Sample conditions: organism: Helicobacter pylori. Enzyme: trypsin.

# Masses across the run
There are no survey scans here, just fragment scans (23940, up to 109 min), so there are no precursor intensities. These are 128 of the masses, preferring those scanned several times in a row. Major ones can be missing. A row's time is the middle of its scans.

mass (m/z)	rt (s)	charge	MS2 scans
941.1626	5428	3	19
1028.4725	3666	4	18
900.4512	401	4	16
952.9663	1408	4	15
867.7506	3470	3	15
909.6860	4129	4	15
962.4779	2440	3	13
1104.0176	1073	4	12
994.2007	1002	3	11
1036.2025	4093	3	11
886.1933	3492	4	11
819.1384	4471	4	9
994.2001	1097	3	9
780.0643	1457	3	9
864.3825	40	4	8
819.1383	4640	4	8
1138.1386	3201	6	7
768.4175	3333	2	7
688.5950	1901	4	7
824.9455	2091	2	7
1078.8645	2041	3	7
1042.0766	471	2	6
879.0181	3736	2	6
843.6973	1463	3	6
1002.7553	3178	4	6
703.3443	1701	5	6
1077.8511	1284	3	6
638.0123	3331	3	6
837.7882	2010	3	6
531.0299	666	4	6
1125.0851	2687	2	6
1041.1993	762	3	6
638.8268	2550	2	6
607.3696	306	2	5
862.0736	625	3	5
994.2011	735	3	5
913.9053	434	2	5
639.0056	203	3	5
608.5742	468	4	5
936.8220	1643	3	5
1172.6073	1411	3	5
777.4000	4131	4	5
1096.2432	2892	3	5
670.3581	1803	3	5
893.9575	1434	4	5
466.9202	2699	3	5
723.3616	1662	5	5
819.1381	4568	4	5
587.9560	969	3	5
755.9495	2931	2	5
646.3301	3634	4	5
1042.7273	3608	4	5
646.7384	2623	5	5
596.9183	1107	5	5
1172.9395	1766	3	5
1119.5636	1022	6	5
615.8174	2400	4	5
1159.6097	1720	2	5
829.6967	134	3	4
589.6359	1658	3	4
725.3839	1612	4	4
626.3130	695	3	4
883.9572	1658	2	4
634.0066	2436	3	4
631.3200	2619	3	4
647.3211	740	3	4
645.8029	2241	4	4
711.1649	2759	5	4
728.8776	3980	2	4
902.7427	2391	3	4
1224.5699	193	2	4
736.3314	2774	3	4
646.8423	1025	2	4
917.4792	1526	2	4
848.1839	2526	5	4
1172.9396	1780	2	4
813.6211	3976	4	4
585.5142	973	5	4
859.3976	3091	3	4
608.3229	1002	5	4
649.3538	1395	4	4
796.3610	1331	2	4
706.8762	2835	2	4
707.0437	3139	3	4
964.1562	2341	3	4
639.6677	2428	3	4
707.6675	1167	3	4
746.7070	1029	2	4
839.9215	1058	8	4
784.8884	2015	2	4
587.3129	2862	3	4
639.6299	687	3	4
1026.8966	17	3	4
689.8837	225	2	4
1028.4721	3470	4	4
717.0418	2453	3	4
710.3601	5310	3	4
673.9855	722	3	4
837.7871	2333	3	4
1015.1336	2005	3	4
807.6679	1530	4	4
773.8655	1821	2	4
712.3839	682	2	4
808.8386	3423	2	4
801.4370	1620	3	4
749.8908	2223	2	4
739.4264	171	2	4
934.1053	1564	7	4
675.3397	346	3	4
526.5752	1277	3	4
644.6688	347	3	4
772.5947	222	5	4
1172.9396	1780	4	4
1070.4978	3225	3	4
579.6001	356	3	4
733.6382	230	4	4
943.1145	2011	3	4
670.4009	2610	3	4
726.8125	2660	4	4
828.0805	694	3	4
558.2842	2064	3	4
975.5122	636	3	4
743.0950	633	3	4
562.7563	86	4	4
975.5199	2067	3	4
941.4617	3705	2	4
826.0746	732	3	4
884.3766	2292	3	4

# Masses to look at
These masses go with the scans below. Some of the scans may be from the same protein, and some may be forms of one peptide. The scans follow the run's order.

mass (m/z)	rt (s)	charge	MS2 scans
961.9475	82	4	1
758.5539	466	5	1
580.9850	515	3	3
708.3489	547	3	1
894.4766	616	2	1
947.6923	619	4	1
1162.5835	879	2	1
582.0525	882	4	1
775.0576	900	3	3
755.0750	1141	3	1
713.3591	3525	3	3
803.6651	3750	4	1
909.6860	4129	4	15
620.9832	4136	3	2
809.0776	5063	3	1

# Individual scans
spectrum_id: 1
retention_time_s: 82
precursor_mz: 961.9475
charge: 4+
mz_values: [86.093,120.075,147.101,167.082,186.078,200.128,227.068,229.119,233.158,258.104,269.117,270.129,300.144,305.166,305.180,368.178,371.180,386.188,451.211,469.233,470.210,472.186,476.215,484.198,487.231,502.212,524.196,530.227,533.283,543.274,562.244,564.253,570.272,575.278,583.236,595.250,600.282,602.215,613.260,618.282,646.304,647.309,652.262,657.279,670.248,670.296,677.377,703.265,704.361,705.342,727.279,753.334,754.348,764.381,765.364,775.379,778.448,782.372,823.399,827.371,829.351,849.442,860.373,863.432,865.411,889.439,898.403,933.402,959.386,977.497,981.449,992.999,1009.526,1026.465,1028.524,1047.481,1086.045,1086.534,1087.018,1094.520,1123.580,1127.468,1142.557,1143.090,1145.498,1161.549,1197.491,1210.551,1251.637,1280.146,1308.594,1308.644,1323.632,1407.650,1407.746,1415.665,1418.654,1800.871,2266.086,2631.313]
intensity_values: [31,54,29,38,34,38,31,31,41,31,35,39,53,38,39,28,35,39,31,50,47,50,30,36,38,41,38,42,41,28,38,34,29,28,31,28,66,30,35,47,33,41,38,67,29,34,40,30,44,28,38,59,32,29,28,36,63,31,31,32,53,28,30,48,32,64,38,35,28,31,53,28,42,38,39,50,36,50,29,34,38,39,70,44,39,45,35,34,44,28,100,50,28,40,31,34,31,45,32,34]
Candidates, best first:
1. QASVTMGPSGNGGAAGAFLDAALAQH(+57.02)VFNSANAGNDLSAK (prob. 40%)
2. something else (prob. 60%)
Protein: a variant or close relative of Adhesin (alpB, A0PAR1), if the peptide is right
Peak annotations: 86.093 -> imm(L/I); 258.104 -> internal DAA; 269.117 -> b3-H2O; 305.180 -> y3; 368.178 -> b4-H2O; 386.188 -> b4; 469.233 -> b5-H2O; 470.210 -> b5-NH3; 487.231 -> b5; 533.283 -> y5; 600.282 -> b6-H2O; 618.282 -> b6; 646.304 -> y13-NH3^2; 647.309 -> y6; 657.279 -> b7-H2O; 704.361 -> y7; 754.348 -> b8-H2O; 775.379 -> y8; 865.411 -> y16^2; 889.439 -> y9; 898.403 -> b10-H2O; 992.999 -> y19^2; 1028.524 -> y20^2; 1047.481 -> y11; 1086.045 -> y21^2; 1086.534 -> y21^2 isotope; 1087.018 -> y21^2 2nd isotope; 1127.468 -> b13-NH3; 1142.557 -> y22^2; 1161.549 -> y12; 1197.491 -> b14-H2O; 1210.551 -> b26-H2O^2; 1251.637 -> y24^2; 1280.146 -> y25^2; 1308.594 -> y13; 1407.650 -> y14; 1800.871 -> y17; 2266.086 -> y22-H2O

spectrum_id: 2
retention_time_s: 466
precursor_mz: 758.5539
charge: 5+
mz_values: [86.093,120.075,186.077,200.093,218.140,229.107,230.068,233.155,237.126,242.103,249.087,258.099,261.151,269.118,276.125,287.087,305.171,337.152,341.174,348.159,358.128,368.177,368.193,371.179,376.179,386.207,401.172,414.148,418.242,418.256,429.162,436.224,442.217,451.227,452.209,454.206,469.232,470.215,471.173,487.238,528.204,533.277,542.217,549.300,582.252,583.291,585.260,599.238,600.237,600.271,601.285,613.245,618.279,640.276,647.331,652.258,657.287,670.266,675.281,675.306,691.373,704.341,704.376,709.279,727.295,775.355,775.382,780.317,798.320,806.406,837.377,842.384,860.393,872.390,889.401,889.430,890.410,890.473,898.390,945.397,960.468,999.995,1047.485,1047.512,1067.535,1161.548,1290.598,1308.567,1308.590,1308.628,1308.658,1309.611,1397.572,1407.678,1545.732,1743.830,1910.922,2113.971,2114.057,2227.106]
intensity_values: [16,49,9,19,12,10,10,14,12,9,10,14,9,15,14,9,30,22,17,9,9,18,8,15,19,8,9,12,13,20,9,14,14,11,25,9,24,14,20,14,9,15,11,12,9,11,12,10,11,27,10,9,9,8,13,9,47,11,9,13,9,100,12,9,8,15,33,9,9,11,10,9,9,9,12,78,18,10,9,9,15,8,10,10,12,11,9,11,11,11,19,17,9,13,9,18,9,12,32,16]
Candidates, best first:
1. QASVTMGPSGN(+0.98)GGAAGAFLDAALAQHVFNSANAGNDLSAK (prob. 50%)
2. QASVTMGPSGNGGAAGAFLDAALAQHVFNSANAGNDLSAK as its M+1 isotope (prob. 35%)
3. something else (prob. 15%)
A deamidated peptide is hard to tell from a heavier isotope of the unmodified one.
Protein: a variant or close relative of Adhesin (alpB, A0PAR1)
Peak annotations under the best match: 86.093 -> imm(L/I); 218.140 -> y2; 269.118 -> b3-H2O; 305.171 -> y3; 358.128 -> internal AGND; 368.193 -> b4-H2O; 376.179 -> internal FLD; 386.207 -> b4; 418.256 -> y4; 436.224 -> y9-H2O^2; 469.232 -> b5-H2O; 470.215 -> b5-NH3; 471.173 -> internal PSGN(+0.98)GG; 487.238 -> b5; 533.277 -> y5; 600.271 -> b6-H2O; 601.285 -> b6-NH3; 618.279 -> b6; 647.331 -> y6; 657.287 -> b7-H2O; 675.306 -> b7; 704.341 -> y7; 775.382 -> y8; 842.384 -> b9-NH3; 872.390 -> y17^2; 889.430 -> y9; 898.390 -> b10-H2O; 960.468 -> y10; 999.995 -> y20^2; 1047.512 -> y11; 1161.548 -> y12; 1290.598 -> y13-H2O; 1308.628 -> y13; 1309.611 -> y13 isotope; 1397.572 -> b17-H2O; 1407.678 -> y14; 1743.830 -> y17; 1910.922 -> y19-NH3; 2114.057 -> y21; 2227.106 -> y22

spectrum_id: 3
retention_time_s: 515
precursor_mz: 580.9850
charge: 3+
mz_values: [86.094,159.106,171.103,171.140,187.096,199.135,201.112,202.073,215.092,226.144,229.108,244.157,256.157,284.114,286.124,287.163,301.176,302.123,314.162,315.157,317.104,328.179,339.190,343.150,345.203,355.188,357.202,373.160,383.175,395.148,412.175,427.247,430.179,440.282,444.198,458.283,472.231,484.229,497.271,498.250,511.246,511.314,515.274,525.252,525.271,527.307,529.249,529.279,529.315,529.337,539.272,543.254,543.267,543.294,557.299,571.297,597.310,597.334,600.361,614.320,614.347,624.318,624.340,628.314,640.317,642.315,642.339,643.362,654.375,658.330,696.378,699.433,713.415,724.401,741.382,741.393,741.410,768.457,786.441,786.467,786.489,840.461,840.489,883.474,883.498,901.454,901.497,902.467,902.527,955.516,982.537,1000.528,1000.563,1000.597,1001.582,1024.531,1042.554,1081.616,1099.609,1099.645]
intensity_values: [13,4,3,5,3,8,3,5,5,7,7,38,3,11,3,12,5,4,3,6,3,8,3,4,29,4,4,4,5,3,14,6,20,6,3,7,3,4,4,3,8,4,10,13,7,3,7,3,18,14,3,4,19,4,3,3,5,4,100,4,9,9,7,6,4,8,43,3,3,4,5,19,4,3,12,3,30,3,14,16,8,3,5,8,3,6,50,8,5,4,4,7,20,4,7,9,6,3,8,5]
Candidates, best first:
1. SGGIDLVVVDSVAALTPK (prob. 99%)
Protein: Protein RecA (recA, P42445)
Peak annotations: 86.094 -> imm(L/I); 202.073 -> b3; 244.157 -> y2; 256.157 -> y5-H2O^2; 315.157 -> b4; 328.179 -> y3-NH3; 345.203 -> y3; 412.175 -> b5-H2O; 427.247 -> internal DLVV; 430.179 -> b5; 440.282 -> y4-H2O; 458.283 -> y4; 511.314 -> y5-H2O; 515.274 -> a6; 525.271 -> b6-H2O; 529.337 -> y5; 543.267 -> b6; 600.361 -> y6; 614.347 -> a7; 624.340 -> b7-H2O; 642.339 -> b7; 699.433 -> y7; 713.415 -> a8; 741.410 -> b8; 768.457 -> y8-H2O; 786.467 -> y8; 840.489 -> b9; 883.498 -> y9-H2O; 901.497 -> y9; 955.516 -> b10; 982.537 -> y10-H2O; 1000.563 -> y10; 1001.582 -> y10 isotope; 1024.531 -> b11-H2O; 1042.554 -> b11; 1081.616 -> y11-H2O; 1099.645 -> y11

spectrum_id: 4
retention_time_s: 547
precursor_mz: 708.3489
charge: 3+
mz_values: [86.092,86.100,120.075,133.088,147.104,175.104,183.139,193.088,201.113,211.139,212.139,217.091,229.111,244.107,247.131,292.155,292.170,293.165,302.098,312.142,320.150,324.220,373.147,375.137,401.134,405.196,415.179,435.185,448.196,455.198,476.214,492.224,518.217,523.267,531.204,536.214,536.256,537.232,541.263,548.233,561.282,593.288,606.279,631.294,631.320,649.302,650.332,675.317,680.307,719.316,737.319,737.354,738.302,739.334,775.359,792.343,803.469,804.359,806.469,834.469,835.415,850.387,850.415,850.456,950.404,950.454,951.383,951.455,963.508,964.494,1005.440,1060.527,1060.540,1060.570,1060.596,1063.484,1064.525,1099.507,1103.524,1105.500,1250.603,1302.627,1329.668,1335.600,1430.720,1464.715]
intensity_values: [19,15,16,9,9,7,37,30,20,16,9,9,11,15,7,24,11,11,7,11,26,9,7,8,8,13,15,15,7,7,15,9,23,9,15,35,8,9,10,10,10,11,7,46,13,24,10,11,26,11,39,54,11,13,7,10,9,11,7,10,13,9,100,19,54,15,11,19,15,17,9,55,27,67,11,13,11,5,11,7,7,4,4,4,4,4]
Candidates, best first:
1. (+57.02)-YVDTLWDIPIIGSTSTER (prob. 70%)
2. something else (prob. 30%)
Protein: Site-specific DNA-methyltransferase (F7218_02225, A0A7K1NZB4), if the peptide is right
Peak annotations: 193.088 -> a1; 292.170 -> a2; 320.150 -> b2; 324.220 -> internal IPI; 405.196 -> y3; 435.185 -> b3; 492.224 -> y4; 518.217 -> b4-H2O; 536.256 -> b4; 593.288 -> y5; 631.320 -> b5-H2O; 649.302 -> b5; 680.307 -> y6; 719.316 -> y7-H2O; 737.354 -> y7; 835.415 -> b6; 850.415 -> y8; 950.404 -> b7; 963.508 -> y9; 1060.570 -> y10; 1063.484 -> b8

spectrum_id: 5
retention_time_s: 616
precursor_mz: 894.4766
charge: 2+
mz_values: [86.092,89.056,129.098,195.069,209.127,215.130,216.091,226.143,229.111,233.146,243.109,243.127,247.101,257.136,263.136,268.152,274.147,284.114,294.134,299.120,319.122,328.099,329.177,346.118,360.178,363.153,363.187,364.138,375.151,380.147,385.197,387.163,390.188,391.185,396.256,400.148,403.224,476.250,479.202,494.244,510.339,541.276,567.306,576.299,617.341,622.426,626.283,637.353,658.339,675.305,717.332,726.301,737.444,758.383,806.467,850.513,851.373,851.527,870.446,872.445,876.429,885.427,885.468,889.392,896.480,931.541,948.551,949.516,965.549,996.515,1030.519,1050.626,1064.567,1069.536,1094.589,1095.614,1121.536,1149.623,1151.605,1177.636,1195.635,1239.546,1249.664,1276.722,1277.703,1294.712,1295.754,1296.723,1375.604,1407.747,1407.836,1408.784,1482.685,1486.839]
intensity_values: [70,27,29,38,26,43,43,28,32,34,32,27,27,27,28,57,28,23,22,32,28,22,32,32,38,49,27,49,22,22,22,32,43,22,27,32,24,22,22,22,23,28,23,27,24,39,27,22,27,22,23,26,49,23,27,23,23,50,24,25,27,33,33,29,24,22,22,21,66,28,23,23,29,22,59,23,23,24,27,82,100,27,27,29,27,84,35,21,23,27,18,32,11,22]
Candidates, best first:
1. KPAVILDLDETVLNTF (prob. 99%)
Protein: 5'-nucleotidase, lipoprotein e(P4) family (HGK51_06145, A0ABD7CDB6)
Peak annotations: 209.127 -> b2-NH3; 226.143 -> b2; 329.177 -> internal LNT; 346.118 -> internal DET; 363.153 -> y3-H2O; 364.138 -> y3-NH3; 396.256 -> b4; 476.250 -> y4-H2O; 494.244 -> y4; 576.299 -> y5-NH3; 622.426 -> b6; 737.444 -> b7; 850.513 -> b8; 885.468 -> precursor-H2O^2; 948.551 -> b9-NH3; 965.549 -> b9; 1094.589 -> b10; 1177.636 -> b11-H2O; 1195.635 -> b11; 1276.722 -> b12-H2O; 1277.703 -> b12-NH3; 1294.712 -> b12; 1407.747 -> b13

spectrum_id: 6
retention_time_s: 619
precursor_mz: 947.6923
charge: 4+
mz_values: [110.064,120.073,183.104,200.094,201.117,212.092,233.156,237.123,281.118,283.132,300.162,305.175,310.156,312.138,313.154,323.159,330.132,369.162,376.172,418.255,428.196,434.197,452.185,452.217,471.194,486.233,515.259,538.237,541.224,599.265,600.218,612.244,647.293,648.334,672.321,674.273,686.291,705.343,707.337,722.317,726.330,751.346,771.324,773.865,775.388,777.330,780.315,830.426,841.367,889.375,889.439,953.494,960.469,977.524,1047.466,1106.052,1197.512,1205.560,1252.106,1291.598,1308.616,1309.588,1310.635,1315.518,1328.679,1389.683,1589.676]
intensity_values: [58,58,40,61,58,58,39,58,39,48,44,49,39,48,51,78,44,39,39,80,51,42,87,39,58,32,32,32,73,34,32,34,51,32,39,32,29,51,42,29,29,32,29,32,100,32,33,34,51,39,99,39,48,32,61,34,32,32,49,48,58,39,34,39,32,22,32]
Candidates, best first:
1. QASVTMGPSGNGGAAGAFLDAALAQHVFNSANAGNDLSAK (prob. 60%)
2. something else (prob. 40%)
Protein: a variant or close relative of Adhesin (alpB, A0PAR1), if the peptide is right
Peak annotations: 200.094 -> b2; 201.117 -> y2-NH3; 305.175 -> y3; 369.162 -> b4-NH3; 418.255 -> y4; 515.259 -> y11-H2O^2; 705.343 -> y21^3; 775.388 -> y8; 841.367 -> b9-H2O; 889.439 -> y9; 960.469 -> y10; 1047.466 -> y11; 1197.512 -> b14-H2O; 1291.598 -> y13-NH3; 1308.616 -> y13; 1389.683 -> y14-H2O

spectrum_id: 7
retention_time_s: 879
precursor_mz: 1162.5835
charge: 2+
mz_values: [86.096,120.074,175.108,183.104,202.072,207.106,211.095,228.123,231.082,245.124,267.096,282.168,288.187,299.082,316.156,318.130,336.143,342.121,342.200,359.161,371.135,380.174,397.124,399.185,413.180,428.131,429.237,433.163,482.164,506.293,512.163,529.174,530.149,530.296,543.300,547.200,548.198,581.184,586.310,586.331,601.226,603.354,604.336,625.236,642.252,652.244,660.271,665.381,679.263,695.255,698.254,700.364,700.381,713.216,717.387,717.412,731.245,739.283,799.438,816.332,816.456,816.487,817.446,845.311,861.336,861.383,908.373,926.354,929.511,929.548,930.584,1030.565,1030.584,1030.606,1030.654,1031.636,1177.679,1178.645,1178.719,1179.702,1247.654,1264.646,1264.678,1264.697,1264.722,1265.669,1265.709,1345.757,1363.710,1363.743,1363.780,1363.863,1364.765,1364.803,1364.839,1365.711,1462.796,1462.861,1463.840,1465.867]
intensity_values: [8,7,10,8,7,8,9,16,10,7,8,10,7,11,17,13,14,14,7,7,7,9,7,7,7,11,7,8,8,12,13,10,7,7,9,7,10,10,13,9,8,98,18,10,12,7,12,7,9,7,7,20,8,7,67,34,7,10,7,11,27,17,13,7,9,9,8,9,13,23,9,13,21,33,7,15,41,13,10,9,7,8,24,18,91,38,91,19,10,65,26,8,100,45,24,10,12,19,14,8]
Candidates, best first:
1. LNSTEDDSVVSFTLVNPFALR (prob. 60%)
2. LNSTEDNSVVSFTLVNPFALR as its M+1 isotope (prob. 40%)
More than one peptide fits the precursor and some of the fragments.
Protein: Flagellar assembly factor FliW (fliW, A0ABD4B6T9) (or a close relative), if the peptide is right
Peak annotations under the best match: 86.096 -> imm(L/I); 318.130 -> internal STE; 399.185 -> b4-NH3; 433.163 -> internal STED; 506.293 -> y4; 586.331 -> y5-NH3; 603.354 -> y5; 642.252 -> b6-H2O; 660.271 -> b6; 700.381 -> y6-NH3; 717.412 -> y6; 799.438 -> y7-NH3; 816.487 -> y7; 845.311 -> b8-NH3; 929.548 -> y8; 1030.606 -> y9; 1177.679 -> y10; 1247.654 -> y11-NH3; 1264.697 -> y11; 1345.757 -> y12-H2O; 1363.780 -> y12; 1462.861 -> y13; 1463.840 -> y13 isotope

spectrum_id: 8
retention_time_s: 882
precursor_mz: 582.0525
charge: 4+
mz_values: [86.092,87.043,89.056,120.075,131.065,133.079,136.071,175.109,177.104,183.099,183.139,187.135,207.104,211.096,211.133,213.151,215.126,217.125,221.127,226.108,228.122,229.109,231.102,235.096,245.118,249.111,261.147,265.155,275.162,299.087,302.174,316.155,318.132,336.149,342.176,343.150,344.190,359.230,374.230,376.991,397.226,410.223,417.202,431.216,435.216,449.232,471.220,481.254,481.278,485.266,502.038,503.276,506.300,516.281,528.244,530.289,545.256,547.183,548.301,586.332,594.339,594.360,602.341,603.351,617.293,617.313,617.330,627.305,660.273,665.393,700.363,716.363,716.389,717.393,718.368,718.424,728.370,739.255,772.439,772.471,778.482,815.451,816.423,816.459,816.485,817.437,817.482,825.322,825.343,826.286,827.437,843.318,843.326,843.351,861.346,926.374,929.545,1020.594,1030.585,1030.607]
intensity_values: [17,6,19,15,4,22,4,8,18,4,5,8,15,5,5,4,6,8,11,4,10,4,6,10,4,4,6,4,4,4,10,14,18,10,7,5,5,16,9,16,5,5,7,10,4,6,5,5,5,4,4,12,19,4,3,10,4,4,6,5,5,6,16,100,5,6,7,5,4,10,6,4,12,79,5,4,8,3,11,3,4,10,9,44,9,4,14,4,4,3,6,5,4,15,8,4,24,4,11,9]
Candidates, best first:
1. LNSTEDNSVVSFTLVNPFALR as its M+2 isotope (prob. 98%)
Protein: Flagellar assembly factor FliW (fliW, A0ABD4B6T9)
Peak annotations: 86.092 -> imm(L/I); 302.174 -> y5^2; 316.155 -> internal PFA; 336.149 -> internal SFT; 359.230 -> y3; 435.216 -> internal VSFT; 449.232 -> internal SFTL; 506.300 -> y4; 545.256 -> b5; 586.332 -> y5-NH3; 603.351 -> y5; 660.273 -> b6; 700.363 -> y6-NH3; 717.393 -> y6; 816.459 -> y7; 843.326 -> b8-H2O; 861.346 -> b8; 929.545 -> y8; 1030.585 -> y9

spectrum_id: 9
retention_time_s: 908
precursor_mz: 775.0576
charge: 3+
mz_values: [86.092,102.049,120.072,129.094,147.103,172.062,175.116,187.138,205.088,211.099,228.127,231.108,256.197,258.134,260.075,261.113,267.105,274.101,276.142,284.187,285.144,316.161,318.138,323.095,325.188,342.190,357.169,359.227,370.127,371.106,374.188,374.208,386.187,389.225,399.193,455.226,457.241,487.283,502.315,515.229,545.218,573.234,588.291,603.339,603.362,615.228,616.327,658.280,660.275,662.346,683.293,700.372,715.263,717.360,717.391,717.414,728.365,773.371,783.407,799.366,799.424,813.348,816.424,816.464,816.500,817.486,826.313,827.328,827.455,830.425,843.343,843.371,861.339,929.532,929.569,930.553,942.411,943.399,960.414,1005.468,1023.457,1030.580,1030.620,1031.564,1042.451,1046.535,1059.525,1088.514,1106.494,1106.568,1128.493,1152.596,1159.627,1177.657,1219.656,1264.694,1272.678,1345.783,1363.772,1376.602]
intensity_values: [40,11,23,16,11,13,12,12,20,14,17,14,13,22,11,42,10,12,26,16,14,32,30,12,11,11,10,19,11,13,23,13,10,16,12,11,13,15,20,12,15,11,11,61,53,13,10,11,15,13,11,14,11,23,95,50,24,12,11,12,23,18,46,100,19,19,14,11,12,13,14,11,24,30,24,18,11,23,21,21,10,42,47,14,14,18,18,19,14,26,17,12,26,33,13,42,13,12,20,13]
Candidates, best first:
1. LNSTEDNSVVSFTLVNPFALR (prob. 99%)
Protein: Flagellar assembly factor FliW (fliW, A0ABD4B6T9)
Peak annotations: 86.092 -> a1; 175.116 -> y1; 211.099 -> b2-NH3; 228.127 -> b2; 316.161 -> internal PFA; 359.227 -> y3; 399.193 -> b4-NH3; 603.362 -> y5; 660.275 -> b6; 700.372 -> y6-NH3; 717.414 -> y6; 799.424 -> y7-NH3; 816.464 -> y7; 843.343 -> b8-H2O; 861.339 -> b8; 929.569 -> y8; 942.411 -> b9-H2O; 943.399 -> b9-NH3; 960.414 -> b9; 1030.620 -> y9; 1042.451 -> b10-NH3; 1059.525 -> b10; 1128.493 -> b11-H2O; 1159.627 -> y10-H2O; 1177.657 -> y10; 1264.694 -> y11; 1345.783 -> y12-H2O; 1363.772 -> y12; 1376.602 -> b13-H2O

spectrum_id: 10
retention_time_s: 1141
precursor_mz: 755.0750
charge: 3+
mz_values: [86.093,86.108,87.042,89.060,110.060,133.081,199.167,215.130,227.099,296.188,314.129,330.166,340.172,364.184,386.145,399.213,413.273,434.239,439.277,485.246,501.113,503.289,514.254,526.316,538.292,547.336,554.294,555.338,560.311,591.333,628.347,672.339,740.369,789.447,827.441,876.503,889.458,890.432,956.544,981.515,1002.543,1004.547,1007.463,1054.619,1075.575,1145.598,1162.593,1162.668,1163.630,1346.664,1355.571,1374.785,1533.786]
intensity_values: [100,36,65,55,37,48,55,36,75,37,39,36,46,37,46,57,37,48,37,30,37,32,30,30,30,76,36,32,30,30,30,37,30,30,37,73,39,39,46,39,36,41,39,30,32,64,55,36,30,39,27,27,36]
Candidates, best first:
1. LLSVYSPELVSAQSELLSSLK (prob. 90%)
Protein: Efflux RND transporter periplasmic adaptor subunit (RGC53_03325, A0AAW8XEQ0)
Peak annotations: 86.093 -> a1; 296.188 -> b3-H2O; 314.129 -> internal SPE; 330.166 -> internal SEL; 413.273 -> b4; 538.292 -> y10^2; 547.336 -> y5; 789.447 -> y7; 876.503 -> y8; 889.458 -> b8; 1002.543 -> b9; 1004.547 -> y9; 1075.575 -> y10; 1145.598 -> y11-NH3; 1162.668 -> y11; 1374.785 -> y13

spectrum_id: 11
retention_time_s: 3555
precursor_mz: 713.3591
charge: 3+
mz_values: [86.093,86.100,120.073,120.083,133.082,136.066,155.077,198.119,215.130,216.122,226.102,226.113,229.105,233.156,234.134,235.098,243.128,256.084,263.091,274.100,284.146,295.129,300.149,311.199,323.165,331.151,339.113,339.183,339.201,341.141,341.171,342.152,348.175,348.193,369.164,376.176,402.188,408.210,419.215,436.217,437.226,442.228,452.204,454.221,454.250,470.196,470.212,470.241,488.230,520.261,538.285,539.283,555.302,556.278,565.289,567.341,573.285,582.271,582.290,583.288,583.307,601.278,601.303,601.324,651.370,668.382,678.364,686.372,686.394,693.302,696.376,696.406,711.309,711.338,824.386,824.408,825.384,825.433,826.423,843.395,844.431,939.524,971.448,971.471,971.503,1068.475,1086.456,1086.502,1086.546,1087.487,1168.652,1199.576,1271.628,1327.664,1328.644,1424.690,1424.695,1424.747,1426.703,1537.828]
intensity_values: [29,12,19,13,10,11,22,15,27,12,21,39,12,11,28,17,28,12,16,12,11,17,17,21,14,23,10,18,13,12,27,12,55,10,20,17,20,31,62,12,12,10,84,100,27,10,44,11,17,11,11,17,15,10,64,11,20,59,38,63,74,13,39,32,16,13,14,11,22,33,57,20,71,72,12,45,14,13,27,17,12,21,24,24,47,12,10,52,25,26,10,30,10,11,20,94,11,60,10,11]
Candidates, best first:
1. EGSLTLIPGALDFLEYANSK (prob. 99%)
Protein: 5'-nucleotidase, lipoprotein e(P4) family (HGK51_06145, A0ABD7CDB6)
Peak annotations: 86.093 -> imm(L/I); 120.083 -> imm(F); 226.113 -> internal PGA; 234.134 -> y2; 256.084 -> b3-H2O; 274.100 -> b3; 300.149 -> internal ALD; 331.151 -> y3-NH3; 339.201 -> internal IPGA; 348.193 -> y3; 369.164 -> b4-H2O; 402.188 -> y4-NH3; 419.215 -> y4; 454.221 -> internal PGALD; 470.212 -> b5-H2O; 488.230 -> b5; 582.290 -> y5; 583.307 -> b6-H2O; 601.324 -> b6; 693.302 -> y6-H2O; 696.406 -> b7-H2O; 711.338 -> y6; 824.408 -> y7; 939.524 -> b10; 971.471 -> y8; 1068.475 -> y9-H2O; 1086.502 -> y9; 1087.487 -> y9 isotope; 1199.576 -> y10; 1327.664 -> y12; 1424.695 -> y13; 1537.828 -> y14

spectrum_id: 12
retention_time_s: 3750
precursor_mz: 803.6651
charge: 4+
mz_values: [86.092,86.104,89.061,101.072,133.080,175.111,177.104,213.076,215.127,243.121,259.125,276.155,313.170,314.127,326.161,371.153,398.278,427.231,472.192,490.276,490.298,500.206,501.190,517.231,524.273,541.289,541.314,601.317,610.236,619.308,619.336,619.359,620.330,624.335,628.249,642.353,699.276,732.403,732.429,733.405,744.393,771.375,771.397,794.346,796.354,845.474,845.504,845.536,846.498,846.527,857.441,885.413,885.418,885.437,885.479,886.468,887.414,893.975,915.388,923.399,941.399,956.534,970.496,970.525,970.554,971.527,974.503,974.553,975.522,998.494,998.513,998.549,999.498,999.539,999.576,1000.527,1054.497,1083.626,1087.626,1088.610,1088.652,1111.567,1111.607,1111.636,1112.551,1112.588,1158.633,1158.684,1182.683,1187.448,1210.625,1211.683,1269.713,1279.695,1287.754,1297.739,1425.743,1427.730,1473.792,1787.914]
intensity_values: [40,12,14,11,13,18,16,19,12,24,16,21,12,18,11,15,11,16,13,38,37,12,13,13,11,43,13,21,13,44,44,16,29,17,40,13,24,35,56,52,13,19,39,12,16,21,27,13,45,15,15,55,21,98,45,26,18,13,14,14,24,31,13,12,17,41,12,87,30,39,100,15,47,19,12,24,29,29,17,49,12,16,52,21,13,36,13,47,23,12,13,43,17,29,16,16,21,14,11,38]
Candidates, best first:
1. RLGVDTENLLVSQPDTGEQALEILETITR as its M+1 isotope (prob. 75%)
2. RLGVDTENLLVSQPDTGEQ(+0.98)ALEILETITR (prob. 10%)
A deamidated peptide is hard to tell from a heavier isotope of the unmodified one.
Protein: Protein RecA (recA, P42445)
Peak annotations under the best match: 101.072 -> imm(Q); 313.170 -> b6-NH3^2; 371.153 -> internal PDTG; 490.298 -> y4; 524.273 -> b5-NH3; 541.314 -> b5; 601.317 -> y5-H2O; 619.336 -> y5; 620.330 -> y5 isotope; 624.335 -> b6-H2O; 628.249 -> internal PDTGEQ; 642.353 -> b6; 732.429 -> y6; 771.397 -> b7; 845.504 -> y7; 846.498 -> y7 isotope; 857.441 -> a8; 885.437 -> b8; 956.534 -> y8-H2O; 970.525 -> a9; 971.527 -> a9 isotope; 974.553 -> y8; 998.513 -> b9; 1083.626 -> a10; 1087.626 -> y9; 1111.607 -> b10; 1158.684 -> y10; 1269.713 -> y11-NH3; 1279.695 -> b12-H2O; 1297.739 -> b12; 1425.743 -> b13

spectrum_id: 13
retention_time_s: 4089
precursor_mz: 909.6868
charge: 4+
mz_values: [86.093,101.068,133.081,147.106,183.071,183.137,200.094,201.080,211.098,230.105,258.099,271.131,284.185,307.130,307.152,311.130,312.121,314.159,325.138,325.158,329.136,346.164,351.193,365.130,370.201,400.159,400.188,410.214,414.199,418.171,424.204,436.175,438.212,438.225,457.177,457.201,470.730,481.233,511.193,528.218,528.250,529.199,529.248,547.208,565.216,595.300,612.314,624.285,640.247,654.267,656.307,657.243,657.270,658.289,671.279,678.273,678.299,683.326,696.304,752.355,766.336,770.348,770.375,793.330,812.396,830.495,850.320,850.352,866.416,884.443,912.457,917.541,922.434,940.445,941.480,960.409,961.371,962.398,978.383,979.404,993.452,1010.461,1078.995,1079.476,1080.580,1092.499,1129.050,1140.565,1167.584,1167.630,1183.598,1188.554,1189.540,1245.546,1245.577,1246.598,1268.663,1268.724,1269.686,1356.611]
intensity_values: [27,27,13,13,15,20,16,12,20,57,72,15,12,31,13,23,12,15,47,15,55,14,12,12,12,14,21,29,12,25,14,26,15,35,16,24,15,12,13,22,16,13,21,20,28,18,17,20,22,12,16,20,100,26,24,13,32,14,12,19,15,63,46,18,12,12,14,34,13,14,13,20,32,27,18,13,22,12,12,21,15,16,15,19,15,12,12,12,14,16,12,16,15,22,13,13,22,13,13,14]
Candidates, best first:
1. (+57.02)-AEAQAEILGLAKQVANNFHSIQGPIQGDLEEC(+57.02)K (prob. 75%)
2. something else (prob. 25%)
Protein: SabA N-terminal extracellular adhesion domain-containing protein (BB413_03000, A0A2A6XEB8), if the peptide is right
Peak annotations: 86.093 -> imm(L/I); 101.068 -> a1; 147.106 -> y1; 230.105 -> a2; 258.099 -> b2; 307.152 -> y2; 311.130 -> b3-H2O; 329.136 -> b3; 414.199 -> internal IQGD; 418.171 -> y3-H2O; 436.175 -> y3; 457.201 -> b4; 511.193 -> b5-NH3; 528.250 -> b5; 547.208 -> y4-H2O; 565.216 -> y4; 640.247 -> b6-NH3; 657.270 -> b6; 678.299 -> y5; 752.355 -> b7-H2O; 770.375 -> b7; 793.330 -> y6; 850.352 -> y7; 866.416 -> b8-NH3; 912.457 -> a9; 922.434 -> b9-H2O; 940.445 -> b9; 960.409 -> y8-H2O; 961.371 -> y8-NH3; 978.383 -> y8; 1078.995 -> y19^2; 1183.598 -> y21-H2O^2; 1188.554 -> y10; 1189.540 -> y10 isotope; 1245.577 -> y11; 1246.598 -> y11 isotope; 1356.611 -> y12-NH3

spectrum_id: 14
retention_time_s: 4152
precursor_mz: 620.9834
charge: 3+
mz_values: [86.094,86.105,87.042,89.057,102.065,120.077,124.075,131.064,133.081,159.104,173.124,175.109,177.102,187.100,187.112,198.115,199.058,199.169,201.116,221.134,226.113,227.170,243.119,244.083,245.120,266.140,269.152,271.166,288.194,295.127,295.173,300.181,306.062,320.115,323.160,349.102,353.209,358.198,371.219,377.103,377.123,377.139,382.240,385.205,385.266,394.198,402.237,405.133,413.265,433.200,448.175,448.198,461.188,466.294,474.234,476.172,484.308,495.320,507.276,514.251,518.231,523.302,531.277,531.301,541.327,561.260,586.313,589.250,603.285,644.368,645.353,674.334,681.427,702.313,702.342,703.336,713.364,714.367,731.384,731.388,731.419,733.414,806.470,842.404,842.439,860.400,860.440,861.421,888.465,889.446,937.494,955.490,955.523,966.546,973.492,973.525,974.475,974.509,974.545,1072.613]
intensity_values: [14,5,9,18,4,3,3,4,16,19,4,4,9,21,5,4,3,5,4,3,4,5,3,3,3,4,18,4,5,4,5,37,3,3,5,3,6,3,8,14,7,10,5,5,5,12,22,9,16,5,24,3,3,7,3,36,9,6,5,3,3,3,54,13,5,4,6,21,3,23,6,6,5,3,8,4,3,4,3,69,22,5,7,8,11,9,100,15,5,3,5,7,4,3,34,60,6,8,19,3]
Candidates, best first:
1. FQPLNIFIQGNSPETR (prob. 60%)
2. NPLLFSTDLGADLAANTK (prob. 5%)
3. something else (prob. 35%)
More than one peptide fits the precursor and some of the fragments.
Protein: Lipid A deacylase LpxR family protein (EC547_00070, A0AB37V1S1), if the peptide is right
Peak annotations under the best match: 86.094 -> imm(L/I); 120.077 -> a1; 243.119 -> y4-NH3^2; 703.336 -> y6; 842.439 -> b7-H2O; 860.440 -> b7; 955.523 -> b8-H2O; 973.525 -> b8

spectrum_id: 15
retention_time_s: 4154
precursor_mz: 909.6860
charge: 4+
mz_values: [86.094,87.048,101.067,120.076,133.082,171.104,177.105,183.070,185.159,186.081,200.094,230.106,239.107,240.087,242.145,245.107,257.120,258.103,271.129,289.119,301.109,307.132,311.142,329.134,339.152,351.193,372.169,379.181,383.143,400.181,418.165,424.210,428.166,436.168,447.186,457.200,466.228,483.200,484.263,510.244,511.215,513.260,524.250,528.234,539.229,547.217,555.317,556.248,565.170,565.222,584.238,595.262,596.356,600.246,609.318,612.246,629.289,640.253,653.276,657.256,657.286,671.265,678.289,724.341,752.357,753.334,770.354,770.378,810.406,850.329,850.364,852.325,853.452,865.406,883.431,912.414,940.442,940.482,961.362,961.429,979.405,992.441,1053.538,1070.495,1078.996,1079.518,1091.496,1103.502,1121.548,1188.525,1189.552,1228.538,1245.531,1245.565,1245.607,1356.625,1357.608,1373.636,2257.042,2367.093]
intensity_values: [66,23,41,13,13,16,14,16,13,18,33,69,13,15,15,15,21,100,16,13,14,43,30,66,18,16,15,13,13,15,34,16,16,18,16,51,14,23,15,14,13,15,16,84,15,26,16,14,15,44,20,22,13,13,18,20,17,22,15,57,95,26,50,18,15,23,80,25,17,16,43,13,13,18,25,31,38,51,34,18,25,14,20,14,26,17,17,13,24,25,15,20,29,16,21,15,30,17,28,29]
Candidates, best first:
1. (+57.02)-AEAQAEILGLAKQVANNFHSIQGPIQGDLEEC(+57.02)K (prob. 70%)
2. something else (prob. 30%)
Protein: SabA N-terminal extracellular adhesion domain-containing protein (BB413_03000, A0A2A6XEB8), if the peptide is right
Peak annotations: 86.094 -> imm(L/I); 101.067 -> a1; 186.081 -> internal AN; 230.106 -> a2; 240.087 -> b2-H2O; 242.145 -> internal IQ; 258.103 -> b2; 301.109 -> internal QGD; 307.132 -> y2; 311.142 -> b3-H2O; 329.134 -> b3; 372.169 -> internal LEE; 400.181 -> internal EAQA; 418.165 -> y3-H2O; 436.168 -> y3; 457.200 -> b4; 466.228 -> internal HSIQ; 510.244 -> b5-H2O; 511.215 -> b5-NH3; 528.234 -> b5; 547.217 -> y4-H2O; 565.222 -> y4; 629.289 -> a6; 640.253 -> b6-NH3; 657.286 -> b6; 678.289 -> y5; 752.357 -> b7-H2O; 753.334 -> b7-NH3; 770.378 -> b7; 850.364 -> y7; 865.406 -> b8-H2O; 883.431 -> b8; 940.482 -> b9; 961.362 -> y8-NH3; 1053.538 -> b10; 1070.495 -> y19-NH3^2; 1078.996 -> y19^2; 1091.496 -> y9; 1188.525 -> y10; 1228.538 -> y11-NH3; 1245.565 -> y11; 1356.625 -> y12-NH3; 1373.636 -> y12; 2367.093 -> y21-NH3

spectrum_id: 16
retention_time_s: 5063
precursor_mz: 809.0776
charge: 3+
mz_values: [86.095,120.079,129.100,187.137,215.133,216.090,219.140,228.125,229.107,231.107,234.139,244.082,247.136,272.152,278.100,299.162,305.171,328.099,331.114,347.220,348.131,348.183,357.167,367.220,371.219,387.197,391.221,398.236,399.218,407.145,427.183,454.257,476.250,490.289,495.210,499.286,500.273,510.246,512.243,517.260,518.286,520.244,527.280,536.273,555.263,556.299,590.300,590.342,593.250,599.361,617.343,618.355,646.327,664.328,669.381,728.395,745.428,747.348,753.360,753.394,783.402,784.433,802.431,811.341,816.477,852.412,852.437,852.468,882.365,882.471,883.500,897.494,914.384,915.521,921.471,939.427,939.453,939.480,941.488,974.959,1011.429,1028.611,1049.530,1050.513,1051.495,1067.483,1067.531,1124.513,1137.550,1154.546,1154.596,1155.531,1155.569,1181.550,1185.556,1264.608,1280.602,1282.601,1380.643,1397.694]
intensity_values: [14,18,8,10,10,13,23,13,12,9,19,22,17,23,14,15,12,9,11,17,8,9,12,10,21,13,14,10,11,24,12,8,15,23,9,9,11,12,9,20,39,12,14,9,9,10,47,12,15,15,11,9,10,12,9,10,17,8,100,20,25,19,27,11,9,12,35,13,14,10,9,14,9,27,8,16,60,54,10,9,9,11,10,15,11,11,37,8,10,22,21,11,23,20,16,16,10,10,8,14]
Candidates, best first:
1. VFTGLVQGIIDQSQSVYNELSK (prob. 99%)
Protein: a variant or close relative of Adhesin (alpA, A0PAQ8)
Peak annotations: 86.095 -> imm(L/I); 120.079 -> imm(F); 129.100 -> y1-H2O; 219.140 -> a2; 234.139 -> y2; 247.136 -> b2; 272.152 -> internal TGL; 299.162 -> internal QGI; 331.114 -> internal DQS; 347.220 -> y3; 348.183 -> b3; 357.167 -> internal IDQ; 371.219 -> internal TGLV; 387.197 -> b4-H2O; 398.236 -> internal GLVQ; 399.218 -> internal GIID; 407.145 -> internal YNE; 476.250 -> y4; 490.289 -> a5; 500.273 -> b5-H2O; 518.286 -> b5; 590.300 -> y5; 599.361 -> b6-H2O; 617.343 -> b6; 728.395 -> b7-NH3; 745.428 -> b7; 747.348 -> y13-NH3^2; 753.394 -> y6; 784.433 -> b8-H2O; 802.431 -> b8; 852.437 -> y7; 897.494 -> b9-H2O; 915.521 -> b9; 921.471 -> y8-H2O; 939.480 -> y8; 1028.611 -> b10; 1049.530 -> y9-H2O; 1050.513 -> y9-NH3; 1067.531 -> y9; 1137.550 -> y10-NH3; 1154.546 -> y10; 1154.596 -> y21-H2O^2; 1155.531 -> y10 isotope; 1264.608 -> y11-H2O; 1282.601 -> y11; 1380.643 -> y12-NH3; 1397.694 -> y12

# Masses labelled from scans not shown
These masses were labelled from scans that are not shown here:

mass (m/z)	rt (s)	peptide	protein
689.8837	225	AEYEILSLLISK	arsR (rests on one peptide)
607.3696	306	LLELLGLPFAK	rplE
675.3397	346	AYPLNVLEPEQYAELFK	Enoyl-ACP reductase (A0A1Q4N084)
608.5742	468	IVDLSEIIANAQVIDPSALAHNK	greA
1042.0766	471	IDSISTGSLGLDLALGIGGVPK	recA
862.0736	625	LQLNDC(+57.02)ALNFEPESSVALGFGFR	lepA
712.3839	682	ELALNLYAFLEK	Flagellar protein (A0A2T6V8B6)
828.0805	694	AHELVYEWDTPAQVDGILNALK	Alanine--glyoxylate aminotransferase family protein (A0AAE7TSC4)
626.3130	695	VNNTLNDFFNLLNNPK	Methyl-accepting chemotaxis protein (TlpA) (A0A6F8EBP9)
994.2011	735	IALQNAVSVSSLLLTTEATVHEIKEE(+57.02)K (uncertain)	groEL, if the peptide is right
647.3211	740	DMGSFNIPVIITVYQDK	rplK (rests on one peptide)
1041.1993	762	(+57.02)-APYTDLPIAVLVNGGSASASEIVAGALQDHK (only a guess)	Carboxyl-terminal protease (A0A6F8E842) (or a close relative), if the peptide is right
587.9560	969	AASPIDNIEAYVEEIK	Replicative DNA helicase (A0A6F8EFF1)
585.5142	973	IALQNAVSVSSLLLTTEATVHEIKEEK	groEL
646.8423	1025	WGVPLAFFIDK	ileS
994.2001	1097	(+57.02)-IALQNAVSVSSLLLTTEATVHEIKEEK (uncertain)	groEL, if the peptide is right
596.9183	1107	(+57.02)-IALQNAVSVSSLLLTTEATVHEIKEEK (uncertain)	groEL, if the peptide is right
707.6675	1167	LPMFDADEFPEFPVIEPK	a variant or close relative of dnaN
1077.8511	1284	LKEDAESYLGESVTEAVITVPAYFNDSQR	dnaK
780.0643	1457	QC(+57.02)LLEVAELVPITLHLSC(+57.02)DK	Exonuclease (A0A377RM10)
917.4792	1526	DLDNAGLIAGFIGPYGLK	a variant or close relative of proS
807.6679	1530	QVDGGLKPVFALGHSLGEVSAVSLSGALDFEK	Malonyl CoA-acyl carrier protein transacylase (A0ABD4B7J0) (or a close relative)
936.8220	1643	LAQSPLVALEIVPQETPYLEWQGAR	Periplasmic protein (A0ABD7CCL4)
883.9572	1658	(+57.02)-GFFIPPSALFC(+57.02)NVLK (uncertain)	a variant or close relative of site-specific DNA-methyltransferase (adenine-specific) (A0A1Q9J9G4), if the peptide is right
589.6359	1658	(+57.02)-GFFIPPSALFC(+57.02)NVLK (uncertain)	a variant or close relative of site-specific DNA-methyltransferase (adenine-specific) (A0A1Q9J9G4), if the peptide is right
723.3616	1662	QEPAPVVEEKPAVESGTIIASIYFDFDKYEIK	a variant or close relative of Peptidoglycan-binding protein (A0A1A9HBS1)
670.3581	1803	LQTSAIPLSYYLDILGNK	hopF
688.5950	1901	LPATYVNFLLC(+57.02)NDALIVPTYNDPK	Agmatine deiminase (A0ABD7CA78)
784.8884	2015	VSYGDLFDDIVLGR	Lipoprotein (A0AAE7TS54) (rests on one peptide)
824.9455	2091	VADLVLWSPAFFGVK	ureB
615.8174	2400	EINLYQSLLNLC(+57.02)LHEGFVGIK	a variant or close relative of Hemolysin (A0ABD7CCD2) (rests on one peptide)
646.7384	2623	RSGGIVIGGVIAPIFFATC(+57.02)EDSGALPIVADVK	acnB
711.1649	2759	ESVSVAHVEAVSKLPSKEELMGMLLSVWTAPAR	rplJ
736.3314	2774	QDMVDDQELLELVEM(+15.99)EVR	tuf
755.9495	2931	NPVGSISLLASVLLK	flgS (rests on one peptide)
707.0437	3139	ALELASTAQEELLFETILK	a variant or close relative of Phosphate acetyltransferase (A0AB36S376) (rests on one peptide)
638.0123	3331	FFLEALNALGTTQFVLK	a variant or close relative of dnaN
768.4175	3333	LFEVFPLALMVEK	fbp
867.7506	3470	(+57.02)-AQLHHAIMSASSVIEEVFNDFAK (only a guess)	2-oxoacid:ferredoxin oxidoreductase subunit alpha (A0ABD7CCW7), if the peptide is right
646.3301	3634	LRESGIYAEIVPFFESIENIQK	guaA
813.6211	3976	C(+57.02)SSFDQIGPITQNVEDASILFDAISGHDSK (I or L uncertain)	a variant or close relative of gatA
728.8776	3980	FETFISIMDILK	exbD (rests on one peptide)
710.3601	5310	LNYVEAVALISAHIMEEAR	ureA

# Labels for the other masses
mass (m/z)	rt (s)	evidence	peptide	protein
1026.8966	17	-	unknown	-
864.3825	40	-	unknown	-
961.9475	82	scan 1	QASVTMGPSGNGGAAGAFLDAALAQH(+57.02)VFNSANAGNDLSAK (only a guess)	a variant or close relative of alpB, if the peptide is right
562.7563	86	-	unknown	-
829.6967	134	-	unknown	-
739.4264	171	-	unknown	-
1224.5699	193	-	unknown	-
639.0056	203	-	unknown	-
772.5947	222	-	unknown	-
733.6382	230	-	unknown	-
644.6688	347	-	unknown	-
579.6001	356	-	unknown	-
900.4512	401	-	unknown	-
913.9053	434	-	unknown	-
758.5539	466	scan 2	QASVTMGPSGN(+0.98)GGAAGAFLDAALAQHVFNSANAGNDLSAK (uncertain)	a variant or close relative of alpB
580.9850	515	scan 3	SGGIDLVVVDSVAALTPK	recA
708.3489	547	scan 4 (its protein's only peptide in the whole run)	(+57.02)-YVDTLWDIPIIGSTSTER (uncertain)	Site-specific DNA-methyltransferase (A0A7K1NZB4), if the peptide is right (rests on one peptide)
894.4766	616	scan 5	KPAVILDLDETVLNTF	5'-nucleotidase, lipoprotein e(P4) family (A0ABD7CDB6)
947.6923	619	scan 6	QASVTMGPSGNGGAAGAFLDAALAQHVFNSANAGNDLSAK (uncertain)	a variant or close relative of alpB, if the peptide is right
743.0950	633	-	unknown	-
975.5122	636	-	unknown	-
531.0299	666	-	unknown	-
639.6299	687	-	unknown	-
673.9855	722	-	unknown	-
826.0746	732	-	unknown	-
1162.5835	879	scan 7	LNSTEDDSVVSFTLVNPFALR (uncertain)	fliW (or a close relative), if the peptide is right
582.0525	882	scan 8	LNSTEDNSVVSFTLVNPFALR as its M+2 isotope	fliW
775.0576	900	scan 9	LNSTEDNSVVSFTLVNPFALR	fliW
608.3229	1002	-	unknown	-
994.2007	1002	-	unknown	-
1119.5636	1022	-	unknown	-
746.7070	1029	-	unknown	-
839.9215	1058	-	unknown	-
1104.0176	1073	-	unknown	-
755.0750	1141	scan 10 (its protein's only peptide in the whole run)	LLSVYSPELVSAQSELLSSLK	Efflux RND transporter periplasmic adaptor subunit (A0AAW8XEQ0) (rests on one peptide)
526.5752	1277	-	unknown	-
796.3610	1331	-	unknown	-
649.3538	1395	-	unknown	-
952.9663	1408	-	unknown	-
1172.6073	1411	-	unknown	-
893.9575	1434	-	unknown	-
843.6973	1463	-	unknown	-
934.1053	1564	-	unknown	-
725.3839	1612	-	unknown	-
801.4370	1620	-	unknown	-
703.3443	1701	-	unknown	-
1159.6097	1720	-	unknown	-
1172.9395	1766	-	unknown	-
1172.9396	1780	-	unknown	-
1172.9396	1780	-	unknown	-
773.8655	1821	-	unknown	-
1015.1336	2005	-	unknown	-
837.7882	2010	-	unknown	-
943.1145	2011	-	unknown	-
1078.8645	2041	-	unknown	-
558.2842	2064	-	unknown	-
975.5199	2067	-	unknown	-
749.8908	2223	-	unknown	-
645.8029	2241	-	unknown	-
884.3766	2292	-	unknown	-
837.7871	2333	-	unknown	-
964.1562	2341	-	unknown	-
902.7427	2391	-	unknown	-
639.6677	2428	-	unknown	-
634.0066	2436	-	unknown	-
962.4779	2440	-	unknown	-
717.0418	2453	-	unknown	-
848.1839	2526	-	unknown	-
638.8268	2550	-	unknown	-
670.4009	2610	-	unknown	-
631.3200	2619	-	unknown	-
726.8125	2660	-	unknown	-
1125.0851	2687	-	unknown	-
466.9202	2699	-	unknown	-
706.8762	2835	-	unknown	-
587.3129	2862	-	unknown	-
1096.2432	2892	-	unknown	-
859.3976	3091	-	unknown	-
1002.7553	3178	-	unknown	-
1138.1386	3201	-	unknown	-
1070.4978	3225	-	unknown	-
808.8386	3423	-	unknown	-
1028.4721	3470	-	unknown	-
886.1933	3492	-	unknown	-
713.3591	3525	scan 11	EGSLTLIPGALDFLEYANSK	5'-nucleotidase, lipoprotein e(P4) family (A0ABD7CDB6)
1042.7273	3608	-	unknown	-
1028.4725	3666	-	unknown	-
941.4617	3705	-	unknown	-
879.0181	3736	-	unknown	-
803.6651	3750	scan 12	RLGVDTENLLVSQPDTGEQALEILETITR as its M+1 isotope (uncertain)	recA
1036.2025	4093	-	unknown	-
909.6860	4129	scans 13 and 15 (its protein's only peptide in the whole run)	(+57.02)-AEAQAEILGLAKQVANNFHSIQGPIQGDLEEC(+57.02)K (uncertain)	SabA N-terminal extracellular adhesion domain-containing protein (A0A2A6XEB8), if the peptide is right (rests on one peptide)
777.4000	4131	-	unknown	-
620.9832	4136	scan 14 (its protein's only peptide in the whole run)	FQPLNIFIQGNSPETR (uncertain)	Lipid A deacylase LpxR family protein (A0AB37V1S1), if the peptide is right (rests on one peptide)
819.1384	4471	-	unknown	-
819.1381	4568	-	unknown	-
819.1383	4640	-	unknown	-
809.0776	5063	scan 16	VFTGLVQGIIDQSQSVYNELSK	a variant or close relative of alpA
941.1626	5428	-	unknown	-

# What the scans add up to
- Scans 3 and 12: 2 peptides of Protein RecA (recA, P42445). These scans cover residues 107-153 of its 347 residues.
- Scans 5 and 11: 2 peptides of 5'-nucleotidase, lipoprotein e(P4) family (HGK51_06145, A0ABD7CDB6). These scans cover residues 67-82 and 106-125 of its 245 residues.